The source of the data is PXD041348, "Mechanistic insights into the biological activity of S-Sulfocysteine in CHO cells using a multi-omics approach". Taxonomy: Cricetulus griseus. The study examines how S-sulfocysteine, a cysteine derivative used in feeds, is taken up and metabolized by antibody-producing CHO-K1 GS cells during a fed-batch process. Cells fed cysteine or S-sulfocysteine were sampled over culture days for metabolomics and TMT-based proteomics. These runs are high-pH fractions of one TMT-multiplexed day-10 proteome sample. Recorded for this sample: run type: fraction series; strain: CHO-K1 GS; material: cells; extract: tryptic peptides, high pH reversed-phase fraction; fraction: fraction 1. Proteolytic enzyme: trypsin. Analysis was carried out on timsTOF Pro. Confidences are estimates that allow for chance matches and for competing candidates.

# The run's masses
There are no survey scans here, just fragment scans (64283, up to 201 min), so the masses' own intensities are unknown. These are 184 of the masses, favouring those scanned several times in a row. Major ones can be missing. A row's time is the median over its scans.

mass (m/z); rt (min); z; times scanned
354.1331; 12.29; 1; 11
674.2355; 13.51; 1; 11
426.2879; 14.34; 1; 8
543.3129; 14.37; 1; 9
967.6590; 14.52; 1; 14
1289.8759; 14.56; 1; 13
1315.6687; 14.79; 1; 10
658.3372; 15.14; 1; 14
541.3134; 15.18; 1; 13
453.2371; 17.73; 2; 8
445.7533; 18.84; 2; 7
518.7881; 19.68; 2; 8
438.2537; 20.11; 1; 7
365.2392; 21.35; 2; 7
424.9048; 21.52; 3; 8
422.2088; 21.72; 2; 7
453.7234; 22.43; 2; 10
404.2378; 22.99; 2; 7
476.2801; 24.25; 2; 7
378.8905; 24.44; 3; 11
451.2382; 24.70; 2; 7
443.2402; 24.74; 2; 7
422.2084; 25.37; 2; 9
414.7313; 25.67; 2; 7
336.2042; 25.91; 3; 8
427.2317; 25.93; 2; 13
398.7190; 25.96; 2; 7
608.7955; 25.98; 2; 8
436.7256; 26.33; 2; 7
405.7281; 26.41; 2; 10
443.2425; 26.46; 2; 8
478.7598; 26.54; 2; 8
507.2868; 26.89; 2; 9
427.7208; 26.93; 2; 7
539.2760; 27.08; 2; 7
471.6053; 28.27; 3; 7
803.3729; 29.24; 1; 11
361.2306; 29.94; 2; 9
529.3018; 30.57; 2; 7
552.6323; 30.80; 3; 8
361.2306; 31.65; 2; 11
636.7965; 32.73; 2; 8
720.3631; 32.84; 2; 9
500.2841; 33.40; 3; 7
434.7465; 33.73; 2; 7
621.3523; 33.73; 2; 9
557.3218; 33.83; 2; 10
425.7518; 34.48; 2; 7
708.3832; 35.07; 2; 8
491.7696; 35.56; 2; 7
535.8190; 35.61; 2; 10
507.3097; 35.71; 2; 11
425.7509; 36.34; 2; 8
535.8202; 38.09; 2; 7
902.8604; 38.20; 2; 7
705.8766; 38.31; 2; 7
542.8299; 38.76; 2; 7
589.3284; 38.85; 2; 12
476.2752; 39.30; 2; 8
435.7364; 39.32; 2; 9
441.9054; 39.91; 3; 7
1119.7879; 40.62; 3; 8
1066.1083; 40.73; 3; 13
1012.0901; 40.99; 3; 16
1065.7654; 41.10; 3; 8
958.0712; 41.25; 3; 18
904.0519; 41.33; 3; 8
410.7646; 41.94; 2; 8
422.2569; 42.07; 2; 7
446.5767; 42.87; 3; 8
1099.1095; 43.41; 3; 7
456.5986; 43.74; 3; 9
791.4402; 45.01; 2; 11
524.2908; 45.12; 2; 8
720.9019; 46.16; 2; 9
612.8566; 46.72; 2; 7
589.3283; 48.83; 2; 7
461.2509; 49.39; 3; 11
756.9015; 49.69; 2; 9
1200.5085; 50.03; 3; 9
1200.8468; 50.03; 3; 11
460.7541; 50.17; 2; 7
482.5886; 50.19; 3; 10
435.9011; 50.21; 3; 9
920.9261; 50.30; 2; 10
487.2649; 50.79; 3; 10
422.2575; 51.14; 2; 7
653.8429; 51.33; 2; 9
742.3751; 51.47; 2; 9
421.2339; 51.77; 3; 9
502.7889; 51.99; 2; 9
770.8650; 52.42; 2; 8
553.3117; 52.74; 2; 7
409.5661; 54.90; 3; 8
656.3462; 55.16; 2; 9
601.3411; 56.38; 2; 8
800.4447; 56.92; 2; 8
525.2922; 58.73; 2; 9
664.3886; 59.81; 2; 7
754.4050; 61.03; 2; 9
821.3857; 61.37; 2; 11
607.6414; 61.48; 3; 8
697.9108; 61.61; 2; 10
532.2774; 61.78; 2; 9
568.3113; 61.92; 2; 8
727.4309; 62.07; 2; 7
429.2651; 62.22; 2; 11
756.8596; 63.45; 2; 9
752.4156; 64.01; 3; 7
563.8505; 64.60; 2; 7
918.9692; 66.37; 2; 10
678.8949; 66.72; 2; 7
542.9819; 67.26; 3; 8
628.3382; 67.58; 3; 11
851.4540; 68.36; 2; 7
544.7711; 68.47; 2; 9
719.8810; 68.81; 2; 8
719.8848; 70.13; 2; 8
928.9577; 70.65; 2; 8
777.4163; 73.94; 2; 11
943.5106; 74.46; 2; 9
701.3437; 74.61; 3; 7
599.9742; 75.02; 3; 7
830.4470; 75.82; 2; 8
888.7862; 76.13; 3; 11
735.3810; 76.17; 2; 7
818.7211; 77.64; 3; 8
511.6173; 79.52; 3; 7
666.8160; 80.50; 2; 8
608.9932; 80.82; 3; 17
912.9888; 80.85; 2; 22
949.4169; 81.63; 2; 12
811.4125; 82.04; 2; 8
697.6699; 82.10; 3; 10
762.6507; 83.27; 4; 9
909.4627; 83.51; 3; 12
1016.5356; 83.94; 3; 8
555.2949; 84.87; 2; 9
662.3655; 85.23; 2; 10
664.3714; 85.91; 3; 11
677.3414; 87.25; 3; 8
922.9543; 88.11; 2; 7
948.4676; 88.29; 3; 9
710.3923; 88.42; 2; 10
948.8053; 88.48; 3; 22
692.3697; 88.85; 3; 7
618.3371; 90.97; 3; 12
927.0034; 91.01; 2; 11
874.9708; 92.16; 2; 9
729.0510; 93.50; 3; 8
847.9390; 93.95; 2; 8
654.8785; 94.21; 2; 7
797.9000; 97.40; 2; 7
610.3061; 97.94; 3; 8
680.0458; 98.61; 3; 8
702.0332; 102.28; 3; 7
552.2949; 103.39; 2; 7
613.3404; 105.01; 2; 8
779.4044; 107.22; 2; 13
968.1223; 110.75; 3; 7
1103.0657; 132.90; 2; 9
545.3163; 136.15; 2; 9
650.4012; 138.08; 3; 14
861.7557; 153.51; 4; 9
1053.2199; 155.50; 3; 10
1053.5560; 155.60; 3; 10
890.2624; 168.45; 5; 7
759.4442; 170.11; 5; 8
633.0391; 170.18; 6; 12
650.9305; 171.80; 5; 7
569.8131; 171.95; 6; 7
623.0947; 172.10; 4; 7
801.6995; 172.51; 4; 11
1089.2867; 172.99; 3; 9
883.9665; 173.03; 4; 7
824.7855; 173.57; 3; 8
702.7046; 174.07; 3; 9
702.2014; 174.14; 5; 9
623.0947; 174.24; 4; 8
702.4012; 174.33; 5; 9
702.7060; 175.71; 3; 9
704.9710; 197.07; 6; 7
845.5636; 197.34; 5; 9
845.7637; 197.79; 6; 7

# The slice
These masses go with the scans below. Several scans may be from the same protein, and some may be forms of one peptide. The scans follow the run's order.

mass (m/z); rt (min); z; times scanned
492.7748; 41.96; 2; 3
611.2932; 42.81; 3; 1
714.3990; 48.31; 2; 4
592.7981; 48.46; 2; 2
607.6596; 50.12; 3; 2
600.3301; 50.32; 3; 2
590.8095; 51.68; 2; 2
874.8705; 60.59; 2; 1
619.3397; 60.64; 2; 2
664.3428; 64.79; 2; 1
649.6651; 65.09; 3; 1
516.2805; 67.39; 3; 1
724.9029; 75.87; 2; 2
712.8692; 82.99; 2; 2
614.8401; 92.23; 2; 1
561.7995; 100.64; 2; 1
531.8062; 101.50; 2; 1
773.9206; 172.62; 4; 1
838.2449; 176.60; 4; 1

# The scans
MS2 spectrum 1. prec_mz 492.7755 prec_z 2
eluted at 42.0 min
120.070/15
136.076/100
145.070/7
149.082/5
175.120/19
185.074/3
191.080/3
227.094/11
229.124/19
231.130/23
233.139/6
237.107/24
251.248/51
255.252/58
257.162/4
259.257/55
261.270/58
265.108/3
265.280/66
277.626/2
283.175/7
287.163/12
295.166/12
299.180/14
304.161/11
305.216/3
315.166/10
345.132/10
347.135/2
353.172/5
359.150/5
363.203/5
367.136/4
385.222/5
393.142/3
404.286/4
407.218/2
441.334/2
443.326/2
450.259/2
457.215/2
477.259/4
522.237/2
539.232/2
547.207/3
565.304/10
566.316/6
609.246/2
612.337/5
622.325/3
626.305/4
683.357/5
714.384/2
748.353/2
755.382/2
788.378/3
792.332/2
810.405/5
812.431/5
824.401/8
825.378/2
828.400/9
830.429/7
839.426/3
What each peak is: nothing assigned
Peptide matches: unidentified

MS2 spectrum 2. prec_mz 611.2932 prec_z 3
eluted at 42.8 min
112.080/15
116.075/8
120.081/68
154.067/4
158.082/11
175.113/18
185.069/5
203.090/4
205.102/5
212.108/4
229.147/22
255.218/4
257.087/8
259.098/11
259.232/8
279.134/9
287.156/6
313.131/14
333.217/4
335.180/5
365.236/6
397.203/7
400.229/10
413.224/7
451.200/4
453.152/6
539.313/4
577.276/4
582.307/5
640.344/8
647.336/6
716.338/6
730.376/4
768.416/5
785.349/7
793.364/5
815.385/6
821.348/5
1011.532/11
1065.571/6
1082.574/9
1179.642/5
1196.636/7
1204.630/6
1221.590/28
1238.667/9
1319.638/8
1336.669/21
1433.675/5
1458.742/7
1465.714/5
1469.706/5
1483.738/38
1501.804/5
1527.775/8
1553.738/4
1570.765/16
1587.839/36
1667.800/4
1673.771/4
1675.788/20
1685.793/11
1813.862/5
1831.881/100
What each peak is: 400.23 y3 | 1011.53 y8 | 1082.57 y9 | 1238.67 y10 | 821.35 b7 | 539.31 y4-NH3 | 640.34 y5-NH3 | 768.42 y6-NH3 | 1336.67 y11-NH3 | 1483.74 y12-NH3 | 1570.77 y13-NH3 | 1685.79 y14-NH3 | 120.08 imm. F
Peptide matches:
1. [+42.0106]-SDSFDRAPEQTRPQR	60%
Protein: Polyadenylate-binding protein-interacting protein 1 (Paip1, A0A8C2LRD5), if the peptide is right

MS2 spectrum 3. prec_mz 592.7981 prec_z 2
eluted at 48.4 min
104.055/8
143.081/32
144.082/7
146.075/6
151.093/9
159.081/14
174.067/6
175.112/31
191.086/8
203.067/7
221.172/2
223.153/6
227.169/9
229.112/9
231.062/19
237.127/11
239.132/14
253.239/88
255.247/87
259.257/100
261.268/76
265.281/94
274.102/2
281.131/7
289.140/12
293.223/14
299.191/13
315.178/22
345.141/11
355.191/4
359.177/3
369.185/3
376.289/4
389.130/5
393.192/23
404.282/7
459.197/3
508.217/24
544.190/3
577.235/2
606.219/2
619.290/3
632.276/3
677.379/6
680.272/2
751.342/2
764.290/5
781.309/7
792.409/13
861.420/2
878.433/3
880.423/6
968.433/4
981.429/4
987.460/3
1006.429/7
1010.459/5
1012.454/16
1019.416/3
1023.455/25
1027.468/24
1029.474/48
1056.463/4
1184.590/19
What each peak is: 393.19 y3 | 508.22 y4 | 680.27 y6 | 781.31 y7 | 404.28 b1 | 677.38 b4 | 792.41 b5 | 1010.46 b7 | 606.22 y5-NH3 | 764.29 y7-NH3 | 861.42 b6-H2O | 376.29 a1 | 1184.59 prec | 104.06 imm. M
Peptide matches:
1. [+304.2071]-VTGDDSMR	90%
Protein: Filamin, alpha (Flna, A0A8C2LZW1)

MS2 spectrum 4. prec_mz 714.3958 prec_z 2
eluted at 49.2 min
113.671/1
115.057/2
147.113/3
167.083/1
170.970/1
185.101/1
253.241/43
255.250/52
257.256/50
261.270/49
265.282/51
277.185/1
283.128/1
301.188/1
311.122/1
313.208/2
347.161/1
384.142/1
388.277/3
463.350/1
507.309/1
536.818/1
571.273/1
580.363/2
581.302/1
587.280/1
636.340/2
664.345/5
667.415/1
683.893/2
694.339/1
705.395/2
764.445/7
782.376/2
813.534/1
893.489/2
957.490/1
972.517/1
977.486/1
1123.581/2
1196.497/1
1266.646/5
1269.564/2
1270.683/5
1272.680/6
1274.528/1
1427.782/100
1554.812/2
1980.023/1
What each peak is: 580.36 y2 | 764.45 y4 | 893.49 y5 | 664.35 b3 | 977.49 b6 | 507.31 a2 | 705.40 prec-H2O 2+ | 1427.78 prec
Peptide matches:
1. [+304.2071]-TEEPSEK[+304.2071]	90%
Protein: Unconventional myosin-Va (Myo5a, A0A8C2M936)

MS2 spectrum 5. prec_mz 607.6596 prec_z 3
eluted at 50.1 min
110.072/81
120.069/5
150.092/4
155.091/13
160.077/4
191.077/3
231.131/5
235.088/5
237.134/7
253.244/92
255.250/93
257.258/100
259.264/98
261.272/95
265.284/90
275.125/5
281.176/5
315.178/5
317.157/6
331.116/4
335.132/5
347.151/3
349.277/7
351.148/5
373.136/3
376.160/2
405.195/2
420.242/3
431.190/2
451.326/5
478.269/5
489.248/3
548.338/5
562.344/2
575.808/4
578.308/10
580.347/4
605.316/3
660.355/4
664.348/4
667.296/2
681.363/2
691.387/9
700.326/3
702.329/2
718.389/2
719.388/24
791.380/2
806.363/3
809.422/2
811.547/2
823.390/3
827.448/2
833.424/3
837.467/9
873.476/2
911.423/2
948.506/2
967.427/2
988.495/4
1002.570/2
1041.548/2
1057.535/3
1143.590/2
What each peak is: 451.33 y1 | 837.47 y5 | 420.24 b1 | 719.39 b4 | 1041.55 b7 | 562.34 y2-H2O | 948.51 y6-NH3 | 664.35 y9-NH3 2+ | 578.31 a3 | 110.07 imm. H
Peptide matches:
1. [+304.2071]-DGEIHQGEAEK[+304.2071]	95%
Protein: Myelin basic protein (Mbp, A0A9J7GQG7)

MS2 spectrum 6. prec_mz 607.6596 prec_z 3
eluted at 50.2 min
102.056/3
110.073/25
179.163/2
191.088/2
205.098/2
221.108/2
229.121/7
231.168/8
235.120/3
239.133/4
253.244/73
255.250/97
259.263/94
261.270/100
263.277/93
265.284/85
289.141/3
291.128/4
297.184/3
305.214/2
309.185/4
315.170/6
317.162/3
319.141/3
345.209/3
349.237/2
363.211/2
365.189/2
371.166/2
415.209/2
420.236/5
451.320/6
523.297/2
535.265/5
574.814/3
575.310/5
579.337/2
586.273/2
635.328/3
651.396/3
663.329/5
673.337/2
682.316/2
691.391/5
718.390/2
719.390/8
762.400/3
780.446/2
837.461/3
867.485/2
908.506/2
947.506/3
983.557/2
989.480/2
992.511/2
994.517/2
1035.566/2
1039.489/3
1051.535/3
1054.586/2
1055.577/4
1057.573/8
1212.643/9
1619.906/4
The same precursor as scan 5 and at about the same time. Shared peaks include scan 5's b1, b4, y1 and y5.
What each peak is: 451.32 y1 | 651.40 y3 | 780.45 y4 | 837.46 y5 | 420.24 b1 | 719.39 b4 | 947.51 y6-H2O | 691.39 a4 | 102.06 imm. E | 110.07 imm. H | 305.21 tag ion
Peptide matches:
1. [+304.2071]-DGEIHQGEAEK[+304.2071]	90%
Protein: Myelin basic protein (Mbp, A0A9J7GQG7)

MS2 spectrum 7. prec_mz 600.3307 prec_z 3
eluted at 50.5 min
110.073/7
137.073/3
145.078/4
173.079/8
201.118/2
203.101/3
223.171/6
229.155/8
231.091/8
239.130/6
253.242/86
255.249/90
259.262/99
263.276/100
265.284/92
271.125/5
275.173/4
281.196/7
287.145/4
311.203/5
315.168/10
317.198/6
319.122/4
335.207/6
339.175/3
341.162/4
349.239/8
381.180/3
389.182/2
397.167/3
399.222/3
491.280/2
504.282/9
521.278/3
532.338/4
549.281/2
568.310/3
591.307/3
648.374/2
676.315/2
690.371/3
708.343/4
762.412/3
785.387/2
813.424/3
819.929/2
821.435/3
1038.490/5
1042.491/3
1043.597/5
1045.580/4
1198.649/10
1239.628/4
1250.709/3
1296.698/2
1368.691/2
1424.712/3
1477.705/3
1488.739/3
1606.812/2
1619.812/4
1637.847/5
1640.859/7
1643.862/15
What each peak is: 504.28 y4 | 676.32 y6 | 1250.71 y9 | 690.37 y10 2+ | 549.28 b2 | 762.41 b9 2+
Peptide matches:
1. [+304.2071]-DEAAK[+304.2071]GDEVTR	90%
Protein: Polyadenylate-binding protein-interacting protein 1 (Paip1, A0A8C2LRD5)

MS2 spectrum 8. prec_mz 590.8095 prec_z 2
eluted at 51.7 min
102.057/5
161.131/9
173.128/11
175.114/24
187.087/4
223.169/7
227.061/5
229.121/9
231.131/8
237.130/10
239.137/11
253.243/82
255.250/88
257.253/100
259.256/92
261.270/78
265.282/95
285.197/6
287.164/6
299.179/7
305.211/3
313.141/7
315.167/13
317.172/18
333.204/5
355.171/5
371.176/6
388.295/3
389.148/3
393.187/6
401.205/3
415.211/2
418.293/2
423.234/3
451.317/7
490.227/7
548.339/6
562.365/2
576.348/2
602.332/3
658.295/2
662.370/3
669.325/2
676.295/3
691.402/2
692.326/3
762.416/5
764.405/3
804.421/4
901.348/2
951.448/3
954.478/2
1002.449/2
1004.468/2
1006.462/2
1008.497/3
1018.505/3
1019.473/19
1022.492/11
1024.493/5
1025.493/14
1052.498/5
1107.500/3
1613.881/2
What each peak is: 490.23 y4 | 676.30 y6 | 691.40 b4
Peptide matches:
1. [+304.2071]-SLADAEDR	90%
Protein: LOW QUALITY PROTEIN: poly(A) RNA polymerase, mitochondrial isoform X2 (LOC100765719, A0A9J7G1I6)

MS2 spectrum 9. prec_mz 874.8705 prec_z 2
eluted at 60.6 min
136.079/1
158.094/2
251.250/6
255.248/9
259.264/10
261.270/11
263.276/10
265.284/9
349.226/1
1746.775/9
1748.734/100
What each peak is: 158.09 y1-NH3 | 1748.73 prec
Peptide matches:
1. [+304.2071]-MDC[+57.0215]QEC[+57.0215]PEGYR	60%
Protein: Filamin, alpha (Flna, A0A8C2LZW1), if the peptide is right

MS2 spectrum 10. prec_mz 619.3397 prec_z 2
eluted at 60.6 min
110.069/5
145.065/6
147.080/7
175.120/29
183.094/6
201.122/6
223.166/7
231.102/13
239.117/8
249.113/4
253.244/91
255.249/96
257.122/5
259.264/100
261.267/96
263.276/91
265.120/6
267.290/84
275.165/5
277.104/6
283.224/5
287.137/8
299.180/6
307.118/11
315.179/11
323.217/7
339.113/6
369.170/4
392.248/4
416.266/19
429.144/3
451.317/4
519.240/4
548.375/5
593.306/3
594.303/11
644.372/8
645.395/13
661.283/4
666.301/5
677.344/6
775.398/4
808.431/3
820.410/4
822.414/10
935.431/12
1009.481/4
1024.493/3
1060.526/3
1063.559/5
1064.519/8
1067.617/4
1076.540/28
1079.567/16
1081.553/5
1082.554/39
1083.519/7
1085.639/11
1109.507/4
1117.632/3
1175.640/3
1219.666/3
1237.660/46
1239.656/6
What each peak is: 175.12 y1 | 416.27 y3 | 644.37 y5 | 392.25 b1 | 594.30 b3 | 822.41 b5 | 1063.56 b7
Peptide matches:
1. [+304.2071]-SSDIDLQR	85%
Protein: Peroxisomal ATPase PEX1 (PEX1, G3GXG9)

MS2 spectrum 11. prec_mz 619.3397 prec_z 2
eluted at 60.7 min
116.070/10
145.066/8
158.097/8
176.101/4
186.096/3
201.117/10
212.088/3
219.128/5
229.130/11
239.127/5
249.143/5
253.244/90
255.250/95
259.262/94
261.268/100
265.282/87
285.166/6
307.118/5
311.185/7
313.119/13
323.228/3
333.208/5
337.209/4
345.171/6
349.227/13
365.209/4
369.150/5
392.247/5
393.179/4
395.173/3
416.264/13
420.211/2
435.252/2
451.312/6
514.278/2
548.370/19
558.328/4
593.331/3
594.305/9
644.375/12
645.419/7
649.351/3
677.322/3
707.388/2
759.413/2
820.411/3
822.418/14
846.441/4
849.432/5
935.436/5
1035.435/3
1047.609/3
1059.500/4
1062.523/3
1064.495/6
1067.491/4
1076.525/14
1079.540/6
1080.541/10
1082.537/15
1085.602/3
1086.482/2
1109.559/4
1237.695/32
Same precursor as scan 10 and at about the same time. The peaks in common include scan 10's b1, b3, b5, y3 and y5.
What each peak is: 416.26 y3 | 644.38 y5 | 759.41 y6 | 846.44 y7 | 392.25 b1 | 594.31 b3 | 707.39 b4 | 822.42 b5 | 285.17 y2-H2O
Peptide matches:
1. [+304.2071]-SSDIDLQR	90%
Protein: Peroxisomal ATPase PEX1 (PEX1, G3GXG9)

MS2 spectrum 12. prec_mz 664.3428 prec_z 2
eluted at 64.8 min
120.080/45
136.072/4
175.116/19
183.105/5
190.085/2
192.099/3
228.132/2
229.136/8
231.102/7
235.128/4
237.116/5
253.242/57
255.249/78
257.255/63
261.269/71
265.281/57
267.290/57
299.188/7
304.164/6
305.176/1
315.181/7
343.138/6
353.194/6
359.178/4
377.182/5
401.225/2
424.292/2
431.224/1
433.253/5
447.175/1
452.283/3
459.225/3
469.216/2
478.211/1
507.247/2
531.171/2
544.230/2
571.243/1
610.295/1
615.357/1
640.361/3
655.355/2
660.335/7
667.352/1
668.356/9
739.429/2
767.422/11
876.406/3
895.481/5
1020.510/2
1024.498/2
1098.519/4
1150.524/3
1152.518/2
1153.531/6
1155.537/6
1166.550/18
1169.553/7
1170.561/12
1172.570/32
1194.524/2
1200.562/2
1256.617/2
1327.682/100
What each peak is: 175.12 y1 | 304.16 y2 | 660.34 y5 | 876.41 y7 | 452.28 b1 | 668.36 b3 | 767.42 b4 | 895.48 b5 | 544.23 y4-NH3 | 424.29 a1 | 640.36 a3 | 739.43 a4 | 1327.68 prec | 120.08 imm. F
Peptide matches:
1. [+304.2071]-FSEVQEER	90%
Protein: LOW QUALITY PROTEIN: poly(A) RNA polymerase, mitochondrial isoform X2 (LOC100765719, A0A9J7G1I6)

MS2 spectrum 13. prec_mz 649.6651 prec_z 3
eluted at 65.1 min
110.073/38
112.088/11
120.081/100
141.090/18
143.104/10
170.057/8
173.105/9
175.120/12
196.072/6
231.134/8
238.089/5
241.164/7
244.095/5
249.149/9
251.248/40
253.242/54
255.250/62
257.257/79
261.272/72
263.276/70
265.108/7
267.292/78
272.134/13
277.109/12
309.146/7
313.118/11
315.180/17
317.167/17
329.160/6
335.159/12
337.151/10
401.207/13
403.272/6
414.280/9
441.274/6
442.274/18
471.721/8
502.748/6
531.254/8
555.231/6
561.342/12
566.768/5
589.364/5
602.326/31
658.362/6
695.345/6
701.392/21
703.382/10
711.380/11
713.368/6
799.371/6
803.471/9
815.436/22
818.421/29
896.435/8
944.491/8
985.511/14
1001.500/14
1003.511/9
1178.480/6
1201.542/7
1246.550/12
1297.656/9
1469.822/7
What each peak is: 175.12 y1 | 602.33 y5 | 701.39 y6 | 815.44 y7 | 944.49 y8 | 1001.50 y9 | 442.27 b1 | 703.38 b3 | 818.42 b4 | 1003.51 b6 | 566.77 b7 2+ | 272.13 y2-NH3 | 414.28 a1 | 561.34 a2 | 110.07 imm. H | 112.09 imm. R-NH3 | 120.08 imm. F
Peptide matches:
1. [+304.2071]-HFNDQGENVAEINR	90%
Protein: Peroxisomal ATPase PEX1 (PEX1, G3GXG9)

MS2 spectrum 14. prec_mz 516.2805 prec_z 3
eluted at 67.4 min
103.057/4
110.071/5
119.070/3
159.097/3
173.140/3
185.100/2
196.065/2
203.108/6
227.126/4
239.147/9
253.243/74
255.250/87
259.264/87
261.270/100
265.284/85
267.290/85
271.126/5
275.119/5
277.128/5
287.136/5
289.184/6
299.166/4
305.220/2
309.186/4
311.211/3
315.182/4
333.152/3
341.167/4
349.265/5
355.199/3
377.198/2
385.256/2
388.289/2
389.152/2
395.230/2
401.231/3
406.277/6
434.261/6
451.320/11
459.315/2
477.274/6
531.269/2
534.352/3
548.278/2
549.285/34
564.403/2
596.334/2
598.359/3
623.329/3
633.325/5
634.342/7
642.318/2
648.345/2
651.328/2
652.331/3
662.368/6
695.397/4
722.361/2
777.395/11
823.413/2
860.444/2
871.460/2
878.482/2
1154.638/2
What each peak is: 451.32 y1 | 598.36 y2 | 434.26 b1 | 549.29 b2 | 662.37 b3 | 777.40 b4 | 531.27 b2-H2O
Peptide matches:
1. [+304.2071]-EDIDTAM[+15.9949]K[+304.2071]	90%
Protein: Hydroxyacyl-coenzyme A dehydrogenase, mitochondrial (Hadh, A0A9J7F9H9)

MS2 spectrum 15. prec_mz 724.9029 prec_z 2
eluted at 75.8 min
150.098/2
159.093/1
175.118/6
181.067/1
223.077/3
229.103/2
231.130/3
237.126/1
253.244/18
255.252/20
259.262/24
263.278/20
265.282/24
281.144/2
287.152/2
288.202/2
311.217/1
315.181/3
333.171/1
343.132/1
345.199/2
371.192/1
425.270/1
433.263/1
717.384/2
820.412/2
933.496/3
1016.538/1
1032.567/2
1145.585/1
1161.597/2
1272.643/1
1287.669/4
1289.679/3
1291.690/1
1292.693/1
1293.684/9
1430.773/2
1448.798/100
What each peak is: 175.12 y1 | 288.20 y2 | 1016.54 y9 | 820.41 b5 | 933.50 b6 | 1032.57 b7 | 1161.60 b8 | 1448.80 prec
Peptide matches:
1. [+304.2071]-QENGSLVEIR	90%
Protein: Large ribosomal subunit protein uL6 (Rpl9, G3ILP4)

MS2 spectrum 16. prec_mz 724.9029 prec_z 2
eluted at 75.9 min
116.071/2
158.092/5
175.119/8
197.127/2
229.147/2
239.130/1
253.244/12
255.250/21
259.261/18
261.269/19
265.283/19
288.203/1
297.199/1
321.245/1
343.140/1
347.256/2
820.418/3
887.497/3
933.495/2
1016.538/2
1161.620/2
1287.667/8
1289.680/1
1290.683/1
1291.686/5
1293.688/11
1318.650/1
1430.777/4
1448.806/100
Same precursor as scan 15 and at about the same time. The peaks in common include that scan's b5, b6, b8, y1, y2 and y9.
What each peak is: 175.12 y1 | 288.20 y2 | 887.50 y8 | 1016.54 y9 | 820.42 b5 | 933.50 b6 | 1161.62 b8 | 158.09 y1-NH3 | 1448.81 prec
Peptide matches:
1. [+304.2071]-QENGSLVEIR	90%
Protein: Large ribosomal subunit protein uL6 (Rpl9, G3ILP4)

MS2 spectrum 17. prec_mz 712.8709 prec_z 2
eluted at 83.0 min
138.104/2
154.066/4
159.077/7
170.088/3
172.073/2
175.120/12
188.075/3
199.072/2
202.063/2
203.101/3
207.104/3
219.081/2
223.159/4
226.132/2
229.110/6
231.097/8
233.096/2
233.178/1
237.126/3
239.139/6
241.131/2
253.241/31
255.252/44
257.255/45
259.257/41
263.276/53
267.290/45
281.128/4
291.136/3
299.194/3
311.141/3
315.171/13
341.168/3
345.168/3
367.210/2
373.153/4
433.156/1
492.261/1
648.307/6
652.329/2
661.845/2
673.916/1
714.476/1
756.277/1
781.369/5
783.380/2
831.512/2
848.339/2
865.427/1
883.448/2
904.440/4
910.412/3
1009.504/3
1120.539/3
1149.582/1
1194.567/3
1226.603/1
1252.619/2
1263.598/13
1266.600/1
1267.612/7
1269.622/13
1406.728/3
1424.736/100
What each peak is: 175.12 y1 | 904.44 y7 | 652.33 b3 | 781.37 b4 | 910.41 b5 | 1424.74 prec
Peptide matches:
1. [+304.2071]-TDMEEVIQR	90%
Protein: Polyadenylate-binding protein-interacting protein 1 (Paip1, A0A8C2LRD5)

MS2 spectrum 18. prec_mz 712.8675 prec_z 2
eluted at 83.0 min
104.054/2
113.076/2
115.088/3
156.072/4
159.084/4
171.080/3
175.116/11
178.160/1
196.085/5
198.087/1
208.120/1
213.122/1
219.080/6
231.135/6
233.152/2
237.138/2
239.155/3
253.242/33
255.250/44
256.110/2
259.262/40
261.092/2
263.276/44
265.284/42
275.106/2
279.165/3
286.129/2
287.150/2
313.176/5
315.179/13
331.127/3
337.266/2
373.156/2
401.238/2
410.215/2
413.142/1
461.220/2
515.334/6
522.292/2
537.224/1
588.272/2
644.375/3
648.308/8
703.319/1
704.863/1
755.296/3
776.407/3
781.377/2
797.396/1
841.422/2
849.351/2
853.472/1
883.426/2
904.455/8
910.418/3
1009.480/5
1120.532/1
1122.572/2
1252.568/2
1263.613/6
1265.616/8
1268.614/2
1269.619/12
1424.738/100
The same precursor as scan 17 and at about the same time. Recurring here: scan 17's b4, b5, y1 and y7.
What each peak is: 175.12 y1 | 515.33 y4 | 644.38 y5 | 904.46 y7 | 781.38 b4 | 910.42 b5 | 1009.48 b6 | 1122.57 b7 | 1424.74 prec | 104.05 imm. M
Peptide matches:
1. [+304.2071]-TDMEEVIQR	90%
Protein: Polyadenylate-binding protein-interacting protein 1 (Paip1, A0A8C2LRD5)

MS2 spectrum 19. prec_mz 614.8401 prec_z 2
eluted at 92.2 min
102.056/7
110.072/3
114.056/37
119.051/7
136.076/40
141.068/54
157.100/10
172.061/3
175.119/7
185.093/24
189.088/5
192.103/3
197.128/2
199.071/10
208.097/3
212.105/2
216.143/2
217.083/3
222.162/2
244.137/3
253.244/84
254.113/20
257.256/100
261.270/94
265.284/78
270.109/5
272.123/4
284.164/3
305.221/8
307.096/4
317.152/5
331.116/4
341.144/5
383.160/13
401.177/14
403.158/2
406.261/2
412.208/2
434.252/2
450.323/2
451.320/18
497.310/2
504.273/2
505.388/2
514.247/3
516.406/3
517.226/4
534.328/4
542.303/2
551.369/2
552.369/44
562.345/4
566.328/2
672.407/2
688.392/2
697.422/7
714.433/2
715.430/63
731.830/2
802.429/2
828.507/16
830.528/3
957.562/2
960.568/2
What each peak is: 451.32 y1 | 552.37 y2 | 715.43 y3 | 828.51 y4 | 957.56 y5 | 114.06 b1 | 185.09 b2 | 272.12 b3 | 514.25 b5 | 697.42 y3-H2O | 254.11 b3-H2O | 383.16 b4-H2O | 157.10 a2 | 102.06 imm. E | 136.08 imm. Y
Peptide matches:
1. [+42.0106]-AASELYTK[+304.2071]	99%
Protein: Unconventional myosin-Va (Myo5a, A0A8C2M936)

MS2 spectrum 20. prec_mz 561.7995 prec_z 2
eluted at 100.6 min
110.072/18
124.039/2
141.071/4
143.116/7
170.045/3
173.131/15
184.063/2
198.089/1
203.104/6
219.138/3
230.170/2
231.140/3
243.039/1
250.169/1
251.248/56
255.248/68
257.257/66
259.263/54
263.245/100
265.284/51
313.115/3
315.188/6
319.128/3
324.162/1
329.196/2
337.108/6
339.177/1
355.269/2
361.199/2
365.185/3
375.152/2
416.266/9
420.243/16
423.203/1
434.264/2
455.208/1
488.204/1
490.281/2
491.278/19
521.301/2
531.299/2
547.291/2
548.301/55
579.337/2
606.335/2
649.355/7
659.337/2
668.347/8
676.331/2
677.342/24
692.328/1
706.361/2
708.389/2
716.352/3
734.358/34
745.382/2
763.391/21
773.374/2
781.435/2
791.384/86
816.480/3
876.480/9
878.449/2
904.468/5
What each peak is: 420.24 b1 | 491.28 b2 | 548.30 b3 | 677.34 b4 | 734.36 b5 | 791.38 b6 | 904.47 b7 | 659.34 b4-H2O | 716.35 b5-H2O | 773.37 b6-H2O | 763.39 a6 | 876.48 a7
Peptide matches:
1. [+304.2071]-DAGEGGLSL	99%
Protein: Filamin, alpha (Flna, A0A8C2LZW1)

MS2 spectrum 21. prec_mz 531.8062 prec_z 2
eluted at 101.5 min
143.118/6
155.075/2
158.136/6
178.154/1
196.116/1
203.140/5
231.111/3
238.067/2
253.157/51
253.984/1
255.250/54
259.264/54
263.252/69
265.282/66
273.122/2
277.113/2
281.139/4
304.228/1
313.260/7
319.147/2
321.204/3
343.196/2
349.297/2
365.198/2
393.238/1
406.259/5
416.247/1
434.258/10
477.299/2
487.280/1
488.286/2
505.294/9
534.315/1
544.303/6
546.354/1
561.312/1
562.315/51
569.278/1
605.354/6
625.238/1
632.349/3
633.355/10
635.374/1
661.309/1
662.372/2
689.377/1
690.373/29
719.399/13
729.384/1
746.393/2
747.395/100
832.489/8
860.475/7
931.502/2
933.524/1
What each peak is: 203.14 y2 | 434.26 b1 | 505.29 b2 | 562.32 b3 | 633.36 b4 | 690.37 b5 | 747.40 b6 | 860.48 b7 | 931.50 b8 | 487.28 b2-H2O | 544.30 b3-H2O | 729.38 b6-H2O | 406.26 a1 | 477.30 a2 | 534.32 a3 | 605.35 a4 | 719.40 a6 | 832.49 a7
Peptide matches:
1. [+304.2071]-EAGAGGLAI	99%
Protein: Filamin, alpha (Flna, A0A8C2LZW1)

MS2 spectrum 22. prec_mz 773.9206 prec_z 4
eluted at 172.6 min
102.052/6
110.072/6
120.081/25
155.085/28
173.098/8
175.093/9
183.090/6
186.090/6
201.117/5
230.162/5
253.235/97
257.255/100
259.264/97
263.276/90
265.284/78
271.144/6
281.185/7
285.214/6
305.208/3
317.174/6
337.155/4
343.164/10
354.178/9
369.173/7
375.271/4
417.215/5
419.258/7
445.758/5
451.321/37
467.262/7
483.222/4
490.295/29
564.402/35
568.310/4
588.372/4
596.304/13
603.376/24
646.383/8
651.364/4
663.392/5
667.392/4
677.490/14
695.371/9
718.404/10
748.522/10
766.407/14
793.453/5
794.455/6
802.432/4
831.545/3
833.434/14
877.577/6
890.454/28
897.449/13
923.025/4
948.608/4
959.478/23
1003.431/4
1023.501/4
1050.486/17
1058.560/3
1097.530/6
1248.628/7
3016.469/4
What each peak is: 451.32 y1 | 564.40 y2 | 677.49 y3 | 748.52 y4 | 877.58 y5 | 948.61 y6 | 923.03 y16 2+ | 419.26 b1 | 490.30 b2 | 603.38 b3 | 718.40 b4 | 833.43 b5 | 890.45 b6 | 1050.49 b7 | 1248.63 b9 | 354.18 internal-PGAGA | 467.26 internal-PGAGAI
Peptide matches:
1. [+304.2071]-NAIDDGC[+57.0215]VVPGAGAIEVAMAEALIK[+304.2071]	99%
Protein: T-complex protein 1 subunit zeta (Cct6a, G3I2M1)

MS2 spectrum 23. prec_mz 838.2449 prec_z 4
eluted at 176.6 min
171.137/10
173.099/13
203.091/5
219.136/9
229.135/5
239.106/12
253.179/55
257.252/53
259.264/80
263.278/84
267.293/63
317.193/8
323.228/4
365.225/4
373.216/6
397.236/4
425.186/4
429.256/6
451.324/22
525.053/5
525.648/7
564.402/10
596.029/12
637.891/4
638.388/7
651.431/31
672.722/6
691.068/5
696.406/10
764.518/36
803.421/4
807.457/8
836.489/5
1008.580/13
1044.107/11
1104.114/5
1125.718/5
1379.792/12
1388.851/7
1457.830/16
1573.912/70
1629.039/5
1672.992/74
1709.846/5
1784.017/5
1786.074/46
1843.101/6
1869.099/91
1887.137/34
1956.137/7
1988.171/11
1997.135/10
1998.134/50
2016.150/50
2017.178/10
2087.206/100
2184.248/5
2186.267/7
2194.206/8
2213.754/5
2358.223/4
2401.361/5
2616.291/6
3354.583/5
What each peak is: 451.32 y1 | 564.40 y2 | 651.43 y3 | 764.52 y4 | 637.89 b6 2+ | 1573.91 b9 | 1672.99 b10 | 1786.07 b11 | 596.03 b11 3+ | 1887.14 b12 | 2016.15 b13 | 1008.58 b13 2+ | 672.72 b13 3+ | 2087.21 b14 | 1044.11 b14 2+ | 696.41 b14 3+ | 2186.27 b15 | 1869.10 b12-H2O | 1998.13 b13-H2O | 1988.17 a13
Peptide matches:
1. [+304.2071]-TK[+304.2071]VHAELADVLTEAVVDSVLSIK[+304.2071]	99%
Protein: T-complex protein 1 subunit zeta (Cct6a, G3I2M1)

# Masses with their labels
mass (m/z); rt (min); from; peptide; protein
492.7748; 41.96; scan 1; unassigned; -
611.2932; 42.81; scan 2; [+42.0106]-SDSFDRAPEQTRPQR (uncertain); Paip1, if the peptide is right
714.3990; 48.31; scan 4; [+304.2071]-TEEPSEK[+304.2071]; Myo5a
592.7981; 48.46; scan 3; [+304.2071]-VTGDDSMR; Flna
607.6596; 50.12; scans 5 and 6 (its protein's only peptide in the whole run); [+304.2071]-DGEIHQGEAEK[+304.2071]; Mbp (rests on one peptide)
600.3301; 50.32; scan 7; [+304.2071]-DEAAK[+304.2071]GDEVTR; Paip1
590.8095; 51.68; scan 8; [+304.2071]-SLADAEDR; LOW QUALITY PROTEIN: poly(A) RNA polymerase, mitochondrial isoform X2 (A0A9J7G1I6)
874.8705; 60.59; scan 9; [+304.2071]-MDC[+57.0215]QEC[+57.0215]PEGYR (uncertain); Flna, if the peptide is right
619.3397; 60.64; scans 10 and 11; [+304.2071]-SSDIDLQR; PEX1
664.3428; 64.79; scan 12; [+304.2071]-FSEVQEER; LOW QUALITY PROTEIN: poly(A) RNA polymerase, mitochondrial isoform X2 (A0A9J7G1I6)
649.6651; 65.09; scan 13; [+304.2071]-HFNDQGENVAEINR; PEX1
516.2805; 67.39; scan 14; [+304.2071]-EDIDTAM[+15.9949]K[+304.2071]; Hadh
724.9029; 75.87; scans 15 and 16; [+304.2071]-QENGSLVEIR; Rpl9
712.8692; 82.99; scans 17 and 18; [+304.2071]-TDMEEVIQR; Paip1
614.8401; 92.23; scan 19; [+42.0106]-AASELYTK[+304.2071]; Myo5a
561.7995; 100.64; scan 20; [+304.2071]-DAGEGGLSL; Flna
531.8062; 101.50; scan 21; [+304.2071]-EAGAGGLAI; Flna
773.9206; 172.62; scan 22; [+304.2071]-NAIDDGC[+57.0215]VVPGAGAIEVAMAEALIK[+304.2071]; Cct6a
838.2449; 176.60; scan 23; [+304.2071]-TK[+304.2071]VHAELADVLTEAVVDSVLSIK[+304.2071]; Cct6a

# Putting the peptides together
- Scans 3, 20 and 21: 3 peptides of Filamin, alpha (Flna, A0A8C2LZW1). These scans cover residues 1892-1900, 1952-1959 and 2265-2273 of its 2647 residues. Scan 9 may belong here too.
- Scans 4 and 19: 2 peptides of Unconventional myosin-Va (Myo5a, A0A8C2M936). These scans cover residues 2-9 and 1140-1146 of its 1877 residues.
- Scans 7, 17 and 18: 2 peptides of Polyadenylate-binding protein-interacting protein 1 (Paip1, A0A8C2LRD5). These scans cover residues 174-184 and 260-268 of its 392 residues. Scan 2 may belong here too.
- Scans 8 and 12: 2 peptides of LOW QUALITY PROTEIN: poly(A) RNA polymerase, mitochondrial isoform X2 (LOC100765719, A0A9J7G1I6). These scans cover residues 71-78 and 416-423 of its 593 residues.
- Scans 10, 11 and 13: 2 peptides of Peroxisomal ATPase PEX1 (PEX1, G3GXG9). These scans cover residues 65-78 and 766-773 of its 1285 residues.
- Scans 22 and 23: 2 peptides of T-complex protein 1 subunit zeta (Cct6a, G3I2M1). These scans cover residues 158-180 and 400-424 of its 531 residues.